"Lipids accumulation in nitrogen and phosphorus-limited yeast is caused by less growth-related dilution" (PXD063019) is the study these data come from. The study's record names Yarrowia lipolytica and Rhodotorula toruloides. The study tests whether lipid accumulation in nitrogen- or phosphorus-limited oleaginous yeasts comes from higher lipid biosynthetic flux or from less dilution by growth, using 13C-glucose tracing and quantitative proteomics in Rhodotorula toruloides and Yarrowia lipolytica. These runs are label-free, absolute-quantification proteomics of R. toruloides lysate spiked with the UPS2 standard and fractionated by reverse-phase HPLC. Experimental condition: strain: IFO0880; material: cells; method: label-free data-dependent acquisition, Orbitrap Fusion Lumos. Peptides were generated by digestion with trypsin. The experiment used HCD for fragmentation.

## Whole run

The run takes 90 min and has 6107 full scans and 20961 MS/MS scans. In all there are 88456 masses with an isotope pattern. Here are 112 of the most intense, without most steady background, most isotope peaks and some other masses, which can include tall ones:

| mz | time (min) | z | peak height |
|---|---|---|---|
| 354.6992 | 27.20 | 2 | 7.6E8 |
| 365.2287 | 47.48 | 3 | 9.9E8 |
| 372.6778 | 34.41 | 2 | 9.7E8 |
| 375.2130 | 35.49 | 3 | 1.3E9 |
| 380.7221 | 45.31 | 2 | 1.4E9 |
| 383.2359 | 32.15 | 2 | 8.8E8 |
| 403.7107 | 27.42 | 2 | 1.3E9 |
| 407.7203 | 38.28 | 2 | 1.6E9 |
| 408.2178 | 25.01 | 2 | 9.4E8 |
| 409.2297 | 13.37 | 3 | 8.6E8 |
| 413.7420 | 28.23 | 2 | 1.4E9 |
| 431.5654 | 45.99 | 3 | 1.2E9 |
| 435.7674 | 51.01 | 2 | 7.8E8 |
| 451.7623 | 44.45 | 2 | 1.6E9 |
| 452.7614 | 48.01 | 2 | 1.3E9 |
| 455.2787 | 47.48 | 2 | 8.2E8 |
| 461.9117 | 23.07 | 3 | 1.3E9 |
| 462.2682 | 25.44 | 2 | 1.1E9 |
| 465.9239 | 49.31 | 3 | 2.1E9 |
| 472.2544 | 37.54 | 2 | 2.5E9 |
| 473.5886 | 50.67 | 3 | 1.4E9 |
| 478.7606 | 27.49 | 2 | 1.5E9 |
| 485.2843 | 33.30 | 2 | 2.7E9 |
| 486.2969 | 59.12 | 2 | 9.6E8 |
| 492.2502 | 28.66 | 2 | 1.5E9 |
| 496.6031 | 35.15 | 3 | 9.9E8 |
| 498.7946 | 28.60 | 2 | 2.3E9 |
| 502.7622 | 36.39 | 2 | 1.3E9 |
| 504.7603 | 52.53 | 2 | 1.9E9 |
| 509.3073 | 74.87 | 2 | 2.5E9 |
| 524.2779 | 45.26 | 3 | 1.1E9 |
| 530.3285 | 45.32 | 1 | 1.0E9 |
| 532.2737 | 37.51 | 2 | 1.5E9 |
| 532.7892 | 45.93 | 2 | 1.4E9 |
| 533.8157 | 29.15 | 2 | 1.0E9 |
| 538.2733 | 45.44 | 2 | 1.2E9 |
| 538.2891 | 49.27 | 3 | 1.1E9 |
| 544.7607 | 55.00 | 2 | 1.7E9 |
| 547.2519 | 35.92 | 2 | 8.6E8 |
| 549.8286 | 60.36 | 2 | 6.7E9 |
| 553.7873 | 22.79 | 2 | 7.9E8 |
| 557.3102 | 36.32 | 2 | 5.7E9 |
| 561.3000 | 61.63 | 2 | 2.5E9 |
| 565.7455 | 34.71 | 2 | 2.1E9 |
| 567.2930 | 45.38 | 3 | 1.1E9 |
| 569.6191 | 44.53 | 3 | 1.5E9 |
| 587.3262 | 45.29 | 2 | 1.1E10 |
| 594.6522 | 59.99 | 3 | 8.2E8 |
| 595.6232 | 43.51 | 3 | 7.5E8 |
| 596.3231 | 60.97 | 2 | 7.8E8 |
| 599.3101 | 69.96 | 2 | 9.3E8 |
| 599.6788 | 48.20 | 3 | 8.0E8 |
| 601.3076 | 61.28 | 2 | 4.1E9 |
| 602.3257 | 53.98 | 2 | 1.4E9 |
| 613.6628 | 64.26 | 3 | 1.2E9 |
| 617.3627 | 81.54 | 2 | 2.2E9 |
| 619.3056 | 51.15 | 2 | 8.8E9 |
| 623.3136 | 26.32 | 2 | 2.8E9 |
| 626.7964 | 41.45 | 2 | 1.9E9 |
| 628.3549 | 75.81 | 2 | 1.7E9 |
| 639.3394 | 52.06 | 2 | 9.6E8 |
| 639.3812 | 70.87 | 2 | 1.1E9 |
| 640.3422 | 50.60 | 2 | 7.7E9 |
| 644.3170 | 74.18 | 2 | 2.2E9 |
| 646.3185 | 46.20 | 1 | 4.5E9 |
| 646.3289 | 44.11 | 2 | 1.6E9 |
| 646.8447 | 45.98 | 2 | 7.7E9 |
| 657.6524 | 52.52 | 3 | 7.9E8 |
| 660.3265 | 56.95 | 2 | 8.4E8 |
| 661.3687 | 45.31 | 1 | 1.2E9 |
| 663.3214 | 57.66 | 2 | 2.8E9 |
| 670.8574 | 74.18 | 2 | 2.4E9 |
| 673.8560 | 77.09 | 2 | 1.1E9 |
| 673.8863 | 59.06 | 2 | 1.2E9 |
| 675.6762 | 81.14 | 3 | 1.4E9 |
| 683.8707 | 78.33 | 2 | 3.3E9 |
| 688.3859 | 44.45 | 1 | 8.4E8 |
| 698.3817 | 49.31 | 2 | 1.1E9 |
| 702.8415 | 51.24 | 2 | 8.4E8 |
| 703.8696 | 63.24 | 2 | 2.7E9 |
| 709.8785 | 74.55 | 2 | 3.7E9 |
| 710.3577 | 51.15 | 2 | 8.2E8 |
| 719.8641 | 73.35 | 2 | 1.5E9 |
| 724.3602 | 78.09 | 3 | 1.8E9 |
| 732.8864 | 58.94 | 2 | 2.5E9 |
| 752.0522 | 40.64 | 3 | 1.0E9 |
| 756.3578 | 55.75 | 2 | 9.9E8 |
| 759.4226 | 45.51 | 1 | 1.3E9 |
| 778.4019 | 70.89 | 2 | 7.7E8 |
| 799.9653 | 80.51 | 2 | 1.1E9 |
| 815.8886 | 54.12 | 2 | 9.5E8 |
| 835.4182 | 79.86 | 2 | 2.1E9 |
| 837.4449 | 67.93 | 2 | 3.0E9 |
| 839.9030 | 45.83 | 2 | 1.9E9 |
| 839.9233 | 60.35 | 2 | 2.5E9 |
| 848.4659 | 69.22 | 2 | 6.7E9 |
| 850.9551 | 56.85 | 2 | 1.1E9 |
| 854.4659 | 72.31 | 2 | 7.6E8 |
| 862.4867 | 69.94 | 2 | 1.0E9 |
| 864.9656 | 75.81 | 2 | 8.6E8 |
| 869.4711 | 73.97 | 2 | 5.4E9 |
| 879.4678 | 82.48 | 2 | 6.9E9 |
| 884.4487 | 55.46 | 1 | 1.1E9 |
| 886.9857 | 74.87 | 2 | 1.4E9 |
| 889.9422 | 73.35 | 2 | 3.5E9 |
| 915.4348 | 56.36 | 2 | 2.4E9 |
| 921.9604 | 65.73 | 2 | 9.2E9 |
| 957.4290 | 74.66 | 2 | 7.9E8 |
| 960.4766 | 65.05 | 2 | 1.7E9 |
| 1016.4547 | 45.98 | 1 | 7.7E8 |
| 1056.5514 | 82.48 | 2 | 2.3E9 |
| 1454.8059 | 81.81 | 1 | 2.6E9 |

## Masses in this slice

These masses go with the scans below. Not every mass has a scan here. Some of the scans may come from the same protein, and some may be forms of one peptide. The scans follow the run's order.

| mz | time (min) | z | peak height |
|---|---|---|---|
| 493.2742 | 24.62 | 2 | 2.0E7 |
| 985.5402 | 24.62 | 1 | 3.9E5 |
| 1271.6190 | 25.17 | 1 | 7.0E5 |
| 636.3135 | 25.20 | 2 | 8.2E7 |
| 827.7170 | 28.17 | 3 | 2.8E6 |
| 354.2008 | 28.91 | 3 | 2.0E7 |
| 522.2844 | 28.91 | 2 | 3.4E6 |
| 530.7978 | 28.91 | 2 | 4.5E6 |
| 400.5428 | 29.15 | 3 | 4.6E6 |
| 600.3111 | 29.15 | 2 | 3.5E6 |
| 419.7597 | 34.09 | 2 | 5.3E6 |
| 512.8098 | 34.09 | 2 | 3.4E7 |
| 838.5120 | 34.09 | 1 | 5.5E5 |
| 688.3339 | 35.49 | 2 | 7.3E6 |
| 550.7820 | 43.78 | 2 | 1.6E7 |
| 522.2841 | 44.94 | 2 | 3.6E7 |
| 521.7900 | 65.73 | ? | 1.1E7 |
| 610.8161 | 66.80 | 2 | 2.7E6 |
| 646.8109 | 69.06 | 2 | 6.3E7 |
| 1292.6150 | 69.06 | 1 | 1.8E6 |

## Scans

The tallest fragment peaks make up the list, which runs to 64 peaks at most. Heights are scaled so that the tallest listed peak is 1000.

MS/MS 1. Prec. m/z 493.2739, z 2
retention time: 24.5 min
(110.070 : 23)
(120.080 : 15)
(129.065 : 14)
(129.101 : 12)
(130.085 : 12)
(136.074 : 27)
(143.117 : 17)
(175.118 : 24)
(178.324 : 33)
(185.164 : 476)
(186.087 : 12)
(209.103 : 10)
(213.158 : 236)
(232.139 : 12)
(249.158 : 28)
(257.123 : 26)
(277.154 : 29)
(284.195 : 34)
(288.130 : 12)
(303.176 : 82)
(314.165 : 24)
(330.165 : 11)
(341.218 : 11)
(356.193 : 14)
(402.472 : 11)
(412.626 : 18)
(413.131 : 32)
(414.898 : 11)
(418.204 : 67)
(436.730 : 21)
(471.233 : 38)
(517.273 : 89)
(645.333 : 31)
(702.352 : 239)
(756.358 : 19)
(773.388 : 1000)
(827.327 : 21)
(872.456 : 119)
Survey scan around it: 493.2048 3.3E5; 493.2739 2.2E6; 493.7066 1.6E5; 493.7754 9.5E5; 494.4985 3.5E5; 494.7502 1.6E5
Assigned peaks:
| m/z | ion |
|---|---|
| 175.118 | y1 +R |
| 232.139 | y2 +G |
| 303.176 | y3 +A |
| 418.204 | y4 +D |
| 517.273 | y5 +V |
| 645.333 | y6 +Q |
| 702.352 | y7 +G |
| 773.388 | y8 +A |
| 872.456 | y9 +V |
| 436.730 | y9^2+ |
| 213.158 | b2 +IV |
| 284.195 | b3 +A |
| 341.218 | b4 +G |
| 314.165 | y6-18^2+ |
| 756.358 | y8-17 |
| 185.164 | a2 |
| 129.065 | internal AG |
| 186.087 | internal GQ |
| 257.123 | internal AGQ |
| 356.193 | internal VAGQ |
Top hit: IVAGQVDAGR [near certain]

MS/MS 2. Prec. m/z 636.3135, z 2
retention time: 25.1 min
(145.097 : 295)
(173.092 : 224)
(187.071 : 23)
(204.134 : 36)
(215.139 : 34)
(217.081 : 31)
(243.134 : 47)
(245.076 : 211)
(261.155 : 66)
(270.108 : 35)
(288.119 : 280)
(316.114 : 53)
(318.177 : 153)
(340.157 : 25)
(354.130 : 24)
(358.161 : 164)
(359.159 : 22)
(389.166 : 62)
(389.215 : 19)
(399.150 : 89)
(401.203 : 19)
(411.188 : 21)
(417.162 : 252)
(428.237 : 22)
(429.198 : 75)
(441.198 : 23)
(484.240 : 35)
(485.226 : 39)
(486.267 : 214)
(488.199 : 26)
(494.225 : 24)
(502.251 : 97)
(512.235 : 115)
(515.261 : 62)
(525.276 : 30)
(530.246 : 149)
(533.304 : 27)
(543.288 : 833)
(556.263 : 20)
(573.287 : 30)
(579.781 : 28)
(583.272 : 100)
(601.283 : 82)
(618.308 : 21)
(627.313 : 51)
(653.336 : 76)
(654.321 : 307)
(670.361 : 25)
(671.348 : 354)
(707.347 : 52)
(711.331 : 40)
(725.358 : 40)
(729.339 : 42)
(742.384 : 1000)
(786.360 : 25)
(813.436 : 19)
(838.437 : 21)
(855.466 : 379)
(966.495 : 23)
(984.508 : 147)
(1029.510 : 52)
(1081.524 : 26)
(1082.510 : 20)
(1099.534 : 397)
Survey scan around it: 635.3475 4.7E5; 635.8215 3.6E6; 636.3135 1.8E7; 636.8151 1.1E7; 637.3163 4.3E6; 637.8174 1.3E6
Assigned peaks:
| m/z | ion |
|---|---|
| 204.134 | y2 +GK |
| 261.155 | y3 +G |
| 318.177 | y4 +G |
| 389.215 | y5 +A |
| 486.267 | y6 +P |
| 543.288 | y7 +G |
| 671.348 | y8 +Q |
| 742.384 | y9 +A |
| 855.466 | y10 +L |
| 428.237 | y10^2+ |
| 984.508 | y11 +E |
| 1099.534 | y12 +D |
| 173.092 | b2 +TA |
| 288.119 | b3 +D |
| 417.162 | b4 +E |
| 530.246 | b5 +L |
| 601.283 | b6 +A |
| 729.339 | b7 +Q |
| 786.360 | b8 +G |
| 654.321 | y8-17 |
| 725.358 | y9-17 |
| 838.437 | y10-17 |
| 966.495 | y11-18 |
| 1081.524 | y12-18 |
| 1082.510 | y12-17 |
| 270.108 | b3-18 |
| 399.150 | b4-18 |
| 512.235 | b5-18 |
| 583.272 | b6-18 |
| 711.331 | b7-18 |
| 145.097 | a2 |
| 389.166 | a4 |
| 502.251 | a5 |
| 573.287 | a6 |
| 627.313 | precursor-18^2+ |
| 187.071 | internal AD |
| 215.139 | internal EL-28 |
| 217.081 | internal DE-28 |
| 243.134 | internal EL |
| 245.076 | internal DE |
| 316.114 | internal ADE |
| 358.161 | internal DEL |
| 429.198 | internal ADEL |
Top hit: TADELAQGPAGGGK [near certain]

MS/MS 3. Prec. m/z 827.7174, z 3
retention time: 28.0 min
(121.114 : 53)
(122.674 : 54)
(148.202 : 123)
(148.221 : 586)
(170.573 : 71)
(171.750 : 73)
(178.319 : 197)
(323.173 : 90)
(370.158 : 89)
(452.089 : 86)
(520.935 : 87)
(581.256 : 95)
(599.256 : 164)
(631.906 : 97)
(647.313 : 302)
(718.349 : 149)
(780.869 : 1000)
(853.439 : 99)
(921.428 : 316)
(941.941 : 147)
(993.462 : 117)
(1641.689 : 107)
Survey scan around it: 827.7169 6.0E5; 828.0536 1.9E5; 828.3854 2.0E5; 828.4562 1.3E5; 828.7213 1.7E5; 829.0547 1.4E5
Assigned peaks:
| m/z | ion |
|---|---|
| 647.313 | y7 |
| 718.349 | y8 +A |
| 993.462 | y11 +SST |
| 780.869 | y17^2+ |
| 370.158 | b3 +THM |
| 599.256 | b5 +QT |
| 921.428 | b8 +PPQ |
| 581.256 | b5-18 |
| 323.173 | internal PPQ |
Top hit: THMQTPPQPPSSAQSSTAPGSSGSR [very likely]

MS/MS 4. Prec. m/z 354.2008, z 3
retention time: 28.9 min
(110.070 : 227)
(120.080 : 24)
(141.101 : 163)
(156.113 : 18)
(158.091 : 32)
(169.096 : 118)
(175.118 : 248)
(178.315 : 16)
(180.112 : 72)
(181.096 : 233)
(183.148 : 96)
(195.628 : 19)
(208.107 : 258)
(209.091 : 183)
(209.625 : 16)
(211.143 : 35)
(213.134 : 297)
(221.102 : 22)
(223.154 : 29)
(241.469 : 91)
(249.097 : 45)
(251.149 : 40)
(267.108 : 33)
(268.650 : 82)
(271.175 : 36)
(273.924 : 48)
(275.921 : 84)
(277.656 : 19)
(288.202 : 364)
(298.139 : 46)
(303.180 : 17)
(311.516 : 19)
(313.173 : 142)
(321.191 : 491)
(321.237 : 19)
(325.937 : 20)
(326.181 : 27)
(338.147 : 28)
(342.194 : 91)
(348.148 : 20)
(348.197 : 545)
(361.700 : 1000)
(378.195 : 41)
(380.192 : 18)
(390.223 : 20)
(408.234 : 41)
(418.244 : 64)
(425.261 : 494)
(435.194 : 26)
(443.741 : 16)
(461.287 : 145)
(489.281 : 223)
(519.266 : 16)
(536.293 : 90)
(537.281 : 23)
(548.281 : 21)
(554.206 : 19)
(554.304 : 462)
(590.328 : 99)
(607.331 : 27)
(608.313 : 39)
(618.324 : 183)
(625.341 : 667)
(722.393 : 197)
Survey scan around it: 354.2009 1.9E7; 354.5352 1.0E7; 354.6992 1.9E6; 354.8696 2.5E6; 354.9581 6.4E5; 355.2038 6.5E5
Assigned peaks:
| m/z | ion |
|---|---|
| 175.118 | y1 +R |
| 288.202 | y2 +L |
| 425.261 | y3 +H |
| 213.134 | y3^2+ |
| 554.304 | y4 +E |
| 277.656 | y4^2+ |
| 625.341 | y5 +A |
| 313.173 | y5^2+ |
| 722.393 | y6 +P |
| 361.700 | y6^2+ |
| 241.469 | y6^3+ |
| 418.244 | y7^2+ +L |
| 311.516 | y8^3+ +P |
| 443.741 | b8^2+ |
| 158.091 | y1-17 |
| 271.175 | y2-17 |
| 408.234 | y3-17 |
| 536.293 | y4-18 |
| 537.281 | y4-17 |
| 268.650 | y4-18^2+ |
| 607.331 | y5-18 |
| 608.313 | y5-17 |
| 208.107 | b2-18 |
| 209.091 | b2-17 |
| 321.191 | b3-18 |
| 489.281 | b5-18 |
| 618.324 | b6-18 |
| 378.195 | b7-18^2+ |
| 348.197 | precursor-18^3+ |
| 141.101 | internal PA-28 |
| 169.096 | internal PA |
| 183.148 | internal PL-28 |
| 211.143 | internal PL |
| 223.154 | internal HL-28 |
| 249.097 | internal EH-18 |
| 251.149 | internal HL |
| 267.108 | internal EH |
| 298.139 | internal PAE |
| 338.147 | internal AEH |
| 380.192 | internal EHL |
| 435.194 | internal PAEH |
| 548.281 | internal PAEHL |
| 110.070 | immonium H |
Top hit: QPLPAEHLR [near certain]

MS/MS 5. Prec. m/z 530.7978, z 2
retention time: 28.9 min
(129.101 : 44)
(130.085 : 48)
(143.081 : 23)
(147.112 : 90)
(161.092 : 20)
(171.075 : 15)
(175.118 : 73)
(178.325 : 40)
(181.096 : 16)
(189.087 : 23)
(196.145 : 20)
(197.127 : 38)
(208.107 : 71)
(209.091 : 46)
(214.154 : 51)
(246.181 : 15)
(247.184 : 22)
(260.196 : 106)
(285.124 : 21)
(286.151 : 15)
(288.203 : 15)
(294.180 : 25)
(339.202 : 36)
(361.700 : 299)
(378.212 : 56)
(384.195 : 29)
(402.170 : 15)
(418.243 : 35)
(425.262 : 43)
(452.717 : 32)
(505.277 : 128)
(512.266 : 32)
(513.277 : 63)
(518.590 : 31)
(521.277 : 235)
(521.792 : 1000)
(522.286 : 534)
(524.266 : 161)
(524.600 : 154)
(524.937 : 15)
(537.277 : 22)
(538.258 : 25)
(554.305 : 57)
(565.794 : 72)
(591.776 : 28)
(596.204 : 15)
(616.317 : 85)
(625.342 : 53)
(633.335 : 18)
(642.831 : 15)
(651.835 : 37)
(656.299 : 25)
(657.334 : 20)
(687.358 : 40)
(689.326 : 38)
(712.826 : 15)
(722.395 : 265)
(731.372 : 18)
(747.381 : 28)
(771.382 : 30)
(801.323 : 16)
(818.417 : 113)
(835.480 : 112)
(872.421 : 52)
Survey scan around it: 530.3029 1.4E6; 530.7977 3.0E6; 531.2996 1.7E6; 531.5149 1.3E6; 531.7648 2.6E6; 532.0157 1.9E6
The same neutral mass as scan 4, at another charge and at about the same time. Recurring here: scan 4's y1, y2, y3, y4, y5, y6, y6^2+ and y7^2+.
Assigned peaks:
| m/z | ion |
|---|---|
| 175.118 | y1 +R |
| 288.203 | y2 +L |
| 425.262 | y3 +H |
| 554.305 | y4 +E |
| 625.342 | y5 +A |
| 722.395 | y6 +P |
| 361.700 | y6^2+ |
| 835.480 | y7 +L |
| 418.243 | y7^2+ |
| 339.202 | b3 +QPL |
| 537.277 | y4-17 |
| 208.107 | b2-18 |
| 209.091 | b2-17 |
| 521.792 | precursor-18^2+ |
| 522.286 | precursor-17^2+ |
Top hit: QPLPAEHLR [near certain]

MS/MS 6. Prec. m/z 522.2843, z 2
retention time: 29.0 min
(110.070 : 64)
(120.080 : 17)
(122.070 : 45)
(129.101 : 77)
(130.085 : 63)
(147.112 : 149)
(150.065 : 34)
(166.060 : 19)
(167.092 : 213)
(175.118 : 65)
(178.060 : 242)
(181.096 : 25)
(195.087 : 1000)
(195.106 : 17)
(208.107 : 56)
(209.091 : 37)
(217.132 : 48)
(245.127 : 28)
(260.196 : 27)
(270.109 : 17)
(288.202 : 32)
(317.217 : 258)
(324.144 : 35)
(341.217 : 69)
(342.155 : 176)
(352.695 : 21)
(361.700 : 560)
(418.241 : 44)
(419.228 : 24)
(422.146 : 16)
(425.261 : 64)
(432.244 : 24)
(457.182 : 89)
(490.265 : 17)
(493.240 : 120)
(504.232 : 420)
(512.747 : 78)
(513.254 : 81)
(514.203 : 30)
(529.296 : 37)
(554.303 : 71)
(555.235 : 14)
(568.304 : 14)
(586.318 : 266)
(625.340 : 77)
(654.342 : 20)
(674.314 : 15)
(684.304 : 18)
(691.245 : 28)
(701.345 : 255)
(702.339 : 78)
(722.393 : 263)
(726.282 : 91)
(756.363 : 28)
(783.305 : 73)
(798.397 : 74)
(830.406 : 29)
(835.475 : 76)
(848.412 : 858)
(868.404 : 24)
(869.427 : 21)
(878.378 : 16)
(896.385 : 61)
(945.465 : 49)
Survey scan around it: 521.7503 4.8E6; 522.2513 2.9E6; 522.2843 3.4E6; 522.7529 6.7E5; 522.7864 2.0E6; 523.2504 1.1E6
Against scan 4, this peptide measures about 17.03 Da lighter. Recurring here: scan 4's y1, y2, y3, y4, y5, y6, y6^2+ and y7^2+.
Assigned peaks:
| m/z | ion |
|---|---|
| 175.118 | y1 +R |
| 288.202 | y2 +L |
| 425.261 | y3 +H |
| 554.303 | y4 +E |
| 625.340 | y5 +A |
| 722.393 | y6 +P |
| 361.700 | y6^2+ |
| 835.475 | y7 +L |
| 418.241 | y7^2+ |
| 209.091 | b2 +[-17.0265]-QP |
| 419.228 | b4 +LP |
| 490.265 | b5 +A |
| 756.363 | b7 +EH |
| 352.695 | y6-18^2+ |
| 181.096 | a2 |
| 110.070 | immonium H |
Top hit: [-17.0265]-QPLPAEHLR [near certain]

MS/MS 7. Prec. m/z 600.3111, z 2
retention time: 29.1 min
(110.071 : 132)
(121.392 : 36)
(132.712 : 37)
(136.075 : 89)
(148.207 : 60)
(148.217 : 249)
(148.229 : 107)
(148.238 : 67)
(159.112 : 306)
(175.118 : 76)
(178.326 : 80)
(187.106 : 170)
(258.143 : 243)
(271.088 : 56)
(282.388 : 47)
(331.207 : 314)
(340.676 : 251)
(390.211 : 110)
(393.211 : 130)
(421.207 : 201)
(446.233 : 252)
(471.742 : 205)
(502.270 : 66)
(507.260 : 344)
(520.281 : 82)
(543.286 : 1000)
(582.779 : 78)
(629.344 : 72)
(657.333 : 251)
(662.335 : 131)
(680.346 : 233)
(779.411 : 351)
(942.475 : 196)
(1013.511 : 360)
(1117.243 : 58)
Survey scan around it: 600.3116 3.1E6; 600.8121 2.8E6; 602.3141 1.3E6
Assigned peaks:
| m/z | ion |
|---|---|
| 175.118 | y1 +R |
| 331.207 | y3 +GV |
| 446.233 | y4 +N[+0.9840] |
| 543.286 | y5 +P |
| 680.346 | y6 +H |
| 340.676 | y6^2+ |
| 779.411 | y7 +V |
| 390.211 | y7^2+ |
| 942.475 | y8 +Y |
| 471.742 | y8^2+ |
| 1013.511 | y9 +A |
| 507.260 | y9^2+ |
| 187.106 | b2 +SV |
| 258.143 | b3 +A |
| 421.207 | b4 +Y |
| 657.333 | b6 +VH |
| 159.112 | a2 |
| 393.211 | a4 |
| 110.071 | immonium H |
| 136.075 | immonium Y |
Top hit: SVAYVHPN[+0.9840]GVR [near certain]

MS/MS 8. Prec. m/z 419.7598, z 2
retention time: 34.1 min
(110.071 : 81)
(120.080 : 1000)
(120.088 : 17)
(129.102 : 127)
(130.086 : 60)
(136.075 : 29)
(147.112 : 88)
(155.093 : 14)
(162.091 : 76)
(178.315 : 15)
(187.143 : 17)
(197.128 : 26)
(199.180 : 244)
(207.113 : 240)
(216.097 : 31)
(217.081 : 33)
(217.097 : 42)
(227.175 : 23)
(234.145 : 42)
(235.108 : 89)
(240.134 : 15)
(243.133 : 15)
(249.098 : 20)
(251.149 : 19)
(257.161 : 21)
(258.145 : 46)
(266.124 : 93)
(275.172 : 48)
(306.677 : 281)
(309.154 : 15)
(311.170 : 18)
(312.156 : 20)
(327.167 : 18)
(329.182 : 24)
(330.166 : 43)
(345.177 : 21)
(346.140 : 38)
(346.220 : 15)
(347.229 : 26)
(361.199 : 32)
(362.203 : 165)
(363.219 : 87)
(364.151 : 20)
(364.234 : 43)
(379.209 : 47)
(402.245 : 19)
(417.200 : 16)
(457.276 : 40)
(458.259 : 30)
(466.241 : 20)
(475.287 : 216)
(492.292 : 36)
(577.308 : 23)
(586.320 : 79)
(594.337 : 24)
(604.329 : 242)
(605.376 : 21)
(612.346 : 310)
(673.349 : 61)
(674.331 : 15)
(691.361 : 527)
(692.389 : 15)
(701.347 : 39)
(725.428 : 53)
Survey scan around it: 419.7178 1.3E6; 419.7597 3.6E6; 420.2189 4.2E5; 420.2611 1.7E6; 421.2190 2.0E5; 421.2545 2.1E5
Assigned peaks:
| m/z | ion |
|---|---|
| 147.112 | y1 +K |
| 234.145 | y2 +S |
| 347.229 | y3 +L |
| 475.287 | y4 +Q |
| 612.346 | y5 +H |
| 306.677 | y5^2+ |
| 725.428 | y6 +I |
| 363.219 | y6^2+ |
| 227.175 | b2 +LI |
| 364.234 | b3 +H |
| 492.292 | b4 +Q |
| 605.376 | b5 +L |
| 129.102 | y1-18 |
| 130.086 | y1-17 |
| 457.276 | y4-18 |
| 458.259 | y4-17 |
| 594.337 | y5-18 |
| 346.220 | b3-18 |
| 199.180 | a2 |
| 311.170 | internal QLS-18 |
| 329.182 | internal QLS |
| 379.209 | internal IHQ |
| 466.241 | internal HQLS |
| 110.071 | immonium H |
Top hit: LIHQLSK [near certain]

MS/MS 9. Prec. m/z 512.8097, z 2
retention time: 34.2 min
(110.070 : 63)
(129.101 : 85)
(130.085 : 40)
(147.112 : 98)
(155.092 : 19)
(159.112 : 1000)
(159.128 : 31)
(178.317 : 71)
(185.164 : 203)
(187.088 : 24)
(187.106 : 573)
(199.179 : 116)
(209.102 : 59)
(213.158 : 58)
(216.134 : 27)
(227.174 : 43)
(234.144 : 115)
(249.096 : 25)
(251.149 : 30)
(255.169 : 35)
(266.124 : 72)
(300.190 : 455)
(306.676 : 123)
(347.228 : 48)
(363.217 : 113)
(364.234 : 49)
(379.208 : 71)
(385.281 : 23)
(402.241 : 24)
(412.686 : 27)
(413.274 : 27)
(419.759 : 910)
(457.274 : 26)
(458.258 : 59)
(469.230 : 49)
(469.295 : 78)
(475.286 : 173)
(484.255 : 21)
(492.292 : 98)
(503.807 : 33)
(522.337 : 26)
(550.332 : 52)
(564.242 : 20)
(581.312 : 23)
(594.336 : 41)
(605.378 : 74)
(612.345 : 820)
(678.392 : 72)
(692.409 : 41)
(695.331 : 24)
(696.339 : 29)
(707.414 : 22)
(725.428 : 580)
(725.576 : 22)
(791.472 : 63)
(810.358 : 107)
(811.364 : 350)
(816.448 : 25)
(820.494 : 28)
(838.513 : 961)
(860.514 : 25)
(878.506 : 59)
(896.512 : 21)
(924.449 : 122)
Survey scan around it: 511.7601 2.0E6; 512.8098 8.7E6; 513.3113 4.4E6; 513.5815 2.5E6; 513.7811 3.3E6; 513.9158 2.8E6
Compared with scan 8, the neutral mass is about 186.10 Da heavier. The two peak together, so the shorter may have broken off the longer in the ion source. The peaks in common include that scan's y1, y2, y3, y4, y5, y5^2+, y6 and y6^2+. Moved by the same mass: that scan's b2 to 413.274 (b4 here), b3 to 550.332 (b5 here), b4 to 678.392 (b6 here), b5 to 791.472 (b7 here).
Assigned peaks:
| m/z | ion |
|---|---|
| 147.112 | y1 +K |
| 234.144 | y2 +S |
| 347.228 | y3 +L |
| 475.286 | y4 +Q |
| 612.345 | y5 +H |
| 306.676 | y5^2+ |
| 725.428 | y6 +I |
| 363.217 | y6^2+ |
| 838.513 | y7 +L |
| 419.759 | y7^2+ |
| 469.295 | y8^2+ +V |
| 187.106 | b2 +SV |
| 300.190 | b3 +L |
| 413.274 | b4 +I |
| 550.332 | b5 +H |
| 678.392 | b6 +Q |
| 791.472 | b7 +L |
| 878.506 | b8 +S |
| 129.101 | y1-18 |
| 130.085 | y1-17 |
| 216.134 | y2-18 |
| 457.274 | y4-18 |
| 458.258 | y4-17 |
| 594.336 | y5-18 |
| 707.414 | y6-18 |
| 820.494 | y7-18 |
| 159.112 | a2 |
| 385.281 | a4 |
| 522.337 | a5 |
| 503.807 | precursor-18^2+ |
| 185.164 | internal VL-28 |
| 199.179 | internal LI-28 |
| 213.158 | internal VL |
| 227.174 | internal LI |
| 251.149 | internal IH |
| 266.124 | internal HQ |
| 364.234 | internal LIH |
| 379.208 | internal IHQ |
| 492.292 | internal LIHQ |
| 110.070 | immonium H |
Top hit: SVLIHQLSK [near certain]

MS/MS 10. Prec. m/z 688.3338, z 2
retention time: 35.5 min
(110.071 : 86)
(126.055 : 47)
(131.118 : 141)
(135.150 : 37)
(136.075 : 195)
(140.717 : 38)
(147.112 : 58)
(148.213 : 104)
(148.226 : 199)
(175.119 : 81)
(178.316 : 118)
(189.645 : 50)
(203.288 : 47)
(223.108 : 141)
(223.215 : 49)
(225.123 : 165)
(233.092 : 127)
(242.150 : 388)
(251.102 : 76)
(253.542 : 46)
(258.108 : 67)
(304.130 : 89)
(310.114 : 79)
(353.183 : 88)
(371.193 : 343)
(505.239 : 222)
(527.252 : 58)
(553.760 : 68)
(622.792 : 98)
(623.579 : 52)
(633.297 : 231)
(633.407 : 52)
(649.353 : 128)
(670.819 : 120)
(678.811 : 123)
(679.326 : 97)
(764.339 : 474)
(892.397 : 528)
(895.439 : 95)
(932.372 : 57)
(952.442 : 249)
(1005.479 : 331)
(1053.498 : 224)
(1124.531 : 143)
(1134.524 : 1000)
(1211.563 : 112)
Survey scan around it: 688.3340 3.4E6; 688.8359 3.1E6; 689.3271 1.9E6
Assigned peaks:
| m/z | ion |
|---|---|
| 175.119 | y1 +R |
| 505.239 | y5 |
| 633.297 | y6 +Q |
| 764.339 | y7 +M |
| 892.397 | y8 +Q |
| 1005.479 | y9 +L |
| 1134.524 | y10 +E |
| 242.150 | b2 +LQ |
| 371.193 | b3 +E |
| 622.792 | y11-18^2+ |
| 225.123 | b2-17 |
| 353.183 | b3-18 |
| 679.326 | precursor-18^2+ |
| 258.108 | internal QE |
Top hit: LQELQMQGSGER [near certain]

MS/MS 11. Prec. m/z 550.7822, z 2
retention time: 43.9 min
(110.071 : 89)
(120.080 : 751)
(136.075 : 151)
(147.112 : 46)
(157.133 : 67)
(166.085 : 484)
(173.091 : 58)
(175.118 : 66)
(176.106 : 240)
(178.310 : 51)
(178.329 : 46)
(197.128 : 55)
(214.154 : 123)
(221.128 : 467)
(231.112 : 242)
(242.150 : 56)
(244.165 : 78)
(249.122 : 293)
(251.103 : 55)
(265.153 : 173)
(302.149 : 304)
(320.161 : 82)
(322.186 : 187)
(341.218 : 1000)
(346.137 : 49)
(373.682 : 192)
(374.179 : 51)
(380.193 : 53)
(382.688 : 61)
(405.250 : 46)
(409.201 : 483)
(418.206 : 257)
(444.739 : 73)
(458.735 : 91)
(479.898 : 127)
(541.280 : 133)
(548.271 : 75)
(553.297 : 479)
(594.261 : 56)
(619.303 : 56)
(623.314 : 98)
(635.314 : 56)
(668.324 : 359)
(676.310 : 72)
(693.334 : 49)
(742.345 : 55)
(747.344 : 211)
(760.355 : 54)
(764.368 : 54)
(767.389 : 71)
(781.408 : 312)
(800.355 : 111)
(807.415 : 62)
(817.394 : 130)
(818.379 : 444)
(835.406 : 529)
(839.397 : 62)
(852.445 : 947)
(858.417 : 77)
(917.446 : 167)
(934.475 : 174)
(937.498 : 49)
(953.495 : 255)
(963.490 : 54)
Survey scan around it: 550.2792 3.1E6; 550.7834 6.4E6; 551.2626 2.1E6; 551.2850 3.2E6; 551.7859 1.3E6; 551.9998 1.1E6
Assigned peaks:
| m/z | ion |
|---|---|
| 147.112 | y1 +K |
| 244.165 | y2 +P |
| 341.218 | y3 +P |
| 553.297 | y5 +PD |
| 668.324 | y6 +D |
| 781.408 | y7 +I |
| 852.445 | y8 +A |
| 953.495 | y9 +T |
| 249.122 | b2 +FT |
| 320.161 | b3 +A |
| 548.271 | b5 +ID |
| 760.355 | b7 +PD |
| 231.112 | b2-18 |
| 302.149 | b3-18 |
| 742.345 | b7-18 |
| 839.397 | b8-18 |
| 221.128 | a2 |
| 173.091 | internal TA |
| 120.080 | immonium F |
Top hit: FTAIDPDPPK [near certain]

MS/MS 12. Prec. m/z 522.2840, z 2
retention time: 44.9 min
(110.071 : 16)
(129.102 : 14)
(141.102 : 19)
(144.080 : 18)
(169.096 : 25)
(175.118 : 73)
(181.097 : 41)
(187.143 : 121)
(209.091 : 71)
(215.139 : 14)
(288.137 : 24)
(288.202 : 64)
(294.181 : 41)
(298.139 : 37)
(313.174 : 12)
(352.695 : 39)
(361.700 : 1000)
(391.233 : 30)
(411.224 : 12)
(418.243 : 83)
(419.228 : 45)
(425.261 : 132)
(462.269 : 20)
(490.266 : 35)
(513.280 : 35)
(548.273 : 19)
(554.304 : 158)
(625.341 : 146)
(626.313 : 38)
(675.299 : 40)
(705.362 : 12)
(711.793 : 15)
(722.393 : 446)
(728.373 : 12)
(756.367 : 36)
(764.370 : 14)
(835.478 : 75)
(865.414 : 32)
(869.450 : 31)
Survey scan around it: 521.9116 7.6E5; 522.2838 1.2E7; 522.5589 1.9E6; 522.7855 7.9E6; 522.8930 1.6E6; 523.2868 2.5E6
The same precursor as scan 6, but 16 min later. Recurring here: scan 6's y2, y3, y4, y5, y6, y6^2+, y7 and y7^2+.
Assigned peaks:
| m/z | ion |
|---|---|
| 175.118 | y1 +R |
| 288.202 | y2 +L |
| 425.261 | y3 +H |
| 554.304 | y4 +E |
| 625.341 | y5 +A |
| 313.174 | y5^2+ |
| 722.393 | y6 +P |
| 361.700 | y6^2+ |
| 835.478 | y7 +L |
| 418.243 | y7^2+ |
| 209.091 | b2 +[-17.0265]-QP |
| 419.228 | b4 +LP |
| 490.266 | b5 +A |
| 756.367 | b7 +EH |
| 869.450 | b8 +L |
| 705.362 | y6-17 |
| 352.695 | y6-18^2+ |
| 181.097 | a2 |
| 294.181 | a3 |
| 391.233 | a4 |
| 462.269 | a5 |
| 728.373 | a7 |
| 513.280 | precursor-18^2+ |
| 141.102 | internal PA-28 |
| 169.096 | internal PA |
| 298.139 | internal PAE |
| 411.224 | internal LPAE |
| 110.071 | immonium H |
Top hit: [-17.0265]-QPLPAEHLR [near certain]

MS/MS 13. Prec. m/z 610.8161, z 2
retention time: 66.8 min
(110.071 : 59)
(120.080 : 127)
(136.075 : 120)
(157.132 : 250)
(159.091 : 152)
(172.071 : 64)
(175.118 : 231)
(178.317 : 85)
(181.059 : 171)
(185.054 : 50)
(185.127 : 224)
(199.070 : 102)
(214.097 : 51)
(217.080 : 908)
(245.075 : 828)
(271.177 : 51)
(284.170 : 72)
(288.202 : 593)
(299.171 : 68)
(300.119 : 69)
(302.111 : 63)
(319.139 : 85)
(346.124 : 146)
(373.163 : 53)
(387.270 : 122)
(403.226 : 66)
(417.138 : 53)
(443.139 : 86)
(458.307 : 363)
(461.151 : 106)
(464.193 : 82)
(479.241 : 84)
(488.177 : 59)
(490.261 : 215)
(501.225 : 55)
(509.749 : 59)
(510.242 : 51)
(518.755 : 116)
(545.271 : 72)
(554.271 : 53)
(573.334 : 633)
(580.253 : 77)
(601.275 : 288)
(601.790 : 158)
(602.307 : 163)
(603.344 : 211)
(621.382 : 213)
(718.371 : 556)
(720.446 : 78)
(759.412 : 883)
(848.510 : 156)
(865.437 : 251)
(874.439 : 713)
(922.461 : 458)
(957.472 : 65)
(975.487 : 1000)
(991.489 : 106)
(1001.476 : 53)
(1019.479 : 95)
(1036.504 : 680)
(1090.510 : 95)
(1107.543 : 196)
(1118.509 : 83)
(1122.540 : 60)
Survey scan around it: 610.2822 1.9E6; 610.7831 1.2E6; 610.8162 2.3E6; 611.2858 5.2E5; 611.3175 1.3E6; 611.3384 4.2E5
Assigned peaks:
| m/z | ion |
|---|---|
| 175.118 | y1 +R |
| 288.202 | y2 +L |
| 403.226 | y3 +D |
| 490.261 | y4 +S |
| 603.344 | y5 +L |
| 718.371 | y6 +D |
| 865.437 | y7 +F |
| 922.461 | y8 +G |
| 1036.504 | y9 +N |
| 518.755 | y9^2+ |
| 1107.543 | y10 +A |
| 554.271 | y10^2+ |
| 185.127 | b2 +LA |
| 299.171 | b3 +N |
| 1019.479 | y9-17 |
| 509.749 | y9-18^2+ |
| 510.242 | y9-17^2+ |
| 1090.510 | y10-17 |
| 545.271 | y10-18^2+ |
| 157.132 | a2 |
| 271.177 | a3 |
| 602.307 | precursor-17^2+ |
| 319.139 | internal NGF |
| 120.080 | immonium F |
Top hit: LANGFDLSDLR [near certain]
Probably mixed in: DETDWDAVLR [z=2] - b2 245.075, b3 346.124, y3 387.270, y4 458.307, b4 461.151, y5 573.334, y6 759.412, y7 874.439, y8 975.487

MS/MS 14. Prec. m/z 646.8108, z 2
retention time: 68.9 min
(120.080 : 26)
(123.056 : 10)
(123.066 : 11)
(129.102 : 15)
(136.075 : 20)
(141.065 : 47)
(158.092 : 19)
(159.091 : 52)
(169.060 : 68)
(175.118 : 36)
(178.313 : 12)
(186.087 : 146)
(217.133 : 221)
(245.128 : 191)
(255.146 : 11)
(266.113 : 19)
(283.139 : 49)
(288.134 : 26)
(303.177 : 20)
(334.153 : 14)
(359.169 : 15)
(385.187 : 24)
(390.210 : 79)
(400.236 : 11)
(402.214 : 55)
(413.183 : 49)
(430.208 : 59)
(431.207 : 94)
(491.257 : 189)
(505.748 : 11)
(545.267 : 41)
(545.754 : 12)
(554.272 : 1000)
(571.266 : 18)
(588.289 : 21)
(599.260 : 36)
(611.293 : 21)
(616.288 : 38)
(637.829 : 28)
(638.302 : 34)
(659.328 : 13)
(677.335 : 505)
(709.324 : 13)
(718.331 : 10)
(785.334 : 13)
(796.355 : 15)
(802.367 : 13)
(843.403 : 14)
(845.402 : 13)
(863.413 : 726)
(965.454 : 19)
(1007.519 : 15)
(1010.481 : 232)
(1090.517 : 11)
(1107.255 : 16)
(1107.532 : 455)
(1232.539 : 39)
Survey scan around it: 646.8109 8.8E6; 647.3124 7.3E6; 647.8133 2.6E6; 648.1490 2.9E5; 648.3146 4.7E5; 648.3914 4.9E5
Assigned peaks:
| m/z | ion |
|---|---|
| 175.118 | y1 +R |
| 303.177 | y2 +Q |
| 390.210 | y3 +S |
| 491.257 | y4 +T |
| 677.335 | y5 +W |
| 863.413 | y6 +W |
| 1010.481 | y7 +F |
| 505.748 | y7^2+ |
| 1107.532 | y8 +P |
| 554.272 | y8^2+ |
| 611.293 | y9^2+ +N |
| 186.087 | b2 +AN |
| 283.139 | b3 +P |
| 430.208 | b4 +F |
| 616.288 | b5 +W |
| 802.367 | b6 +W |
| 659.328 | y5-18 |
| 845.402 | y6-18 |
| 1090.517 | y8-17 |
| 545.267 | y8-18^2+ |
| 545.754 | y8-17^2+ |
| 169.060 | b2-17 |
| 266.113 | b3-17 |
| 413.183 | b4-17 |
| 599.260 | b5-17 |
| 785.334 | b6-17 |
| 158.092 | a2 |
| 255.146 | a3 |
| 402.214 | a4 |
| 588.289 | a5 |
| 638.302 | precursor-17^2+ |
| 217.133 | internal PF-28 |
| 245.128 | internal PF |
| 288.134 | internal WT |
| 334.153 | internal FW |
| 359.169 | internal NPF |
| 431.207 | internal PFW |
| 718.331 | internal PFWWT |
| 120.080 | immonium F |
| 159.091 | immonium W |
Top hit: ANPFWWTSQR [near certain]

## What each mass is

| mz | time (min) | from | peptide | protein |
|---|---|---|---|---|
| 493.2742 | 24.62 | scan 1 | IVAGQVDAGR | Ankyrin repeat-containing domain protein (A0A0K3C7N9) |
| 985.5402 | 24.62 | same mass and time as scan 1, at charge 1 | IVAGQVDAGR | Ankyrin repeat-containing domain protein (A0A0K3C7N9) |
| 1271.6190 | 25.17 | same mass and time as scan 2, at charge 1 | TADELAQGPAGGGK | Ankyrin repeat-containing domain protein (A0A0K3C7N9) |
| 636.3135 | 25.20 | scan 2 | TADELAQGPAGGGK | Ankyrin repeat-containing domain protein (A0A0K3C7N9) |
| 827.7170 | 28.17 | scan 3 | THMQTPPQPPSSAQSSTAPGSSGSR | Putative ubiquitin-protein ligase (A0A0K3C9C9) |
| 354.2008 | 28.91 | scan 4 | QPLPAEHLR | RHTO0S07e03026g1_1 (A0A061AYR5) |
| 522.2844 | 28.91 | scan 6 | [-17.0265]-QPLPAEHLR | RHTO0S07e03026g1_1 (A0A061AYR5) |
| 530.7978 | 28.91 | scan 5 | QPLPAEHLR | RHTO0S07e03026g1_1 (A0A061AYR5) |
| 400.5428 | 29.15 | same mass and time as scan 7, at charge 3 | SVAYVHPN[+0.9840]GVR | ERB1 |
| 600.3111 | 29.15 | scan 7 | SVAYVHPN[+0.9840]GVR | ERB1 |
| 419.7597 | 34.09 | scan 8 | LIHQLSK | ERB1 |
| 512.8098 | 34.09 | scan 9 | SVLIHQLSK | ERB1 |
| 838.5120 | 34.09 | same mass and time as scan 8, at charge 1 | LIHQLSK | ERB1 |
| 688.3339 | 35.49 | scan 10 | LQELQMQGSGER | Phosducin domain-containing protein (A0A0K3C942) |
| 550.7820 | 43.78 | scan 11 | FTAIDPDPPK | Phosducin domain-containing protein (A0A0K3C942) |
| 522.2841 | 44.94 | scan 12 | [-17.0265]-QPLPAEHLR | RHTO0S07e03026g1_1 (A0A061AYR5) |
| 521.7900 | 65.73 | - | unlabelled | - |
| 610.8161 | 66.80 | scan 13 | LANGFDLSDLR | Putative ubiquitin-protein ligase (A0A0K3C9C9) |
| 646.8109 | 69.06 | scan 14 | ANPFWWTSQR | RHTO0S07e03026g1_1 (A0A061AYR5) |
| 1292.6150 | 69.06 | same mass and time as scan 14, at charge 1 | ANPFWWTSQR | RHTO0S07e03026g1_1 (A0A061AYR5) |

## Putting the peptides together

- Scans 1 and 2: 2 peptides of Ankyrin repeat-containing domain protein (FGENESH: predicted gene_1.538, A0A0K3C7N9). These scans cover residues 181-190 and 212-225 of its 236 residues.
- Scans 3 and 13: 2 peptides of Putative ubiquitin-protein ligase (FGENESH: predicted gene_2.282, A0A0K3C9C9). These scans cover residues 393-417 and 420-430 of its 1056 residues.
- Scans 4, 5, 6, 12 and 14: 2 peptides of RHTO0S07e03026g1_1 (RHTO0S_07e03026g, A0A061AYR5). These scans cover residues 61-69 and 1463-1472 of its 2347 residues.
- Scans 7, 8 and 9: 3 peptides of Ribosome biogenesis protein ERB1 (ERB1, A0A511KB76). These scans cover residues 512-522 and 684-692 of its 871 residues.
- Scans 10 and 11: 2 peptides of Phosducin domain-containing protein (FGENESH: predicted gene_3.556, A0A0K3C942). These scans cover residues 49-58 and 134-145 of its 1559 residues.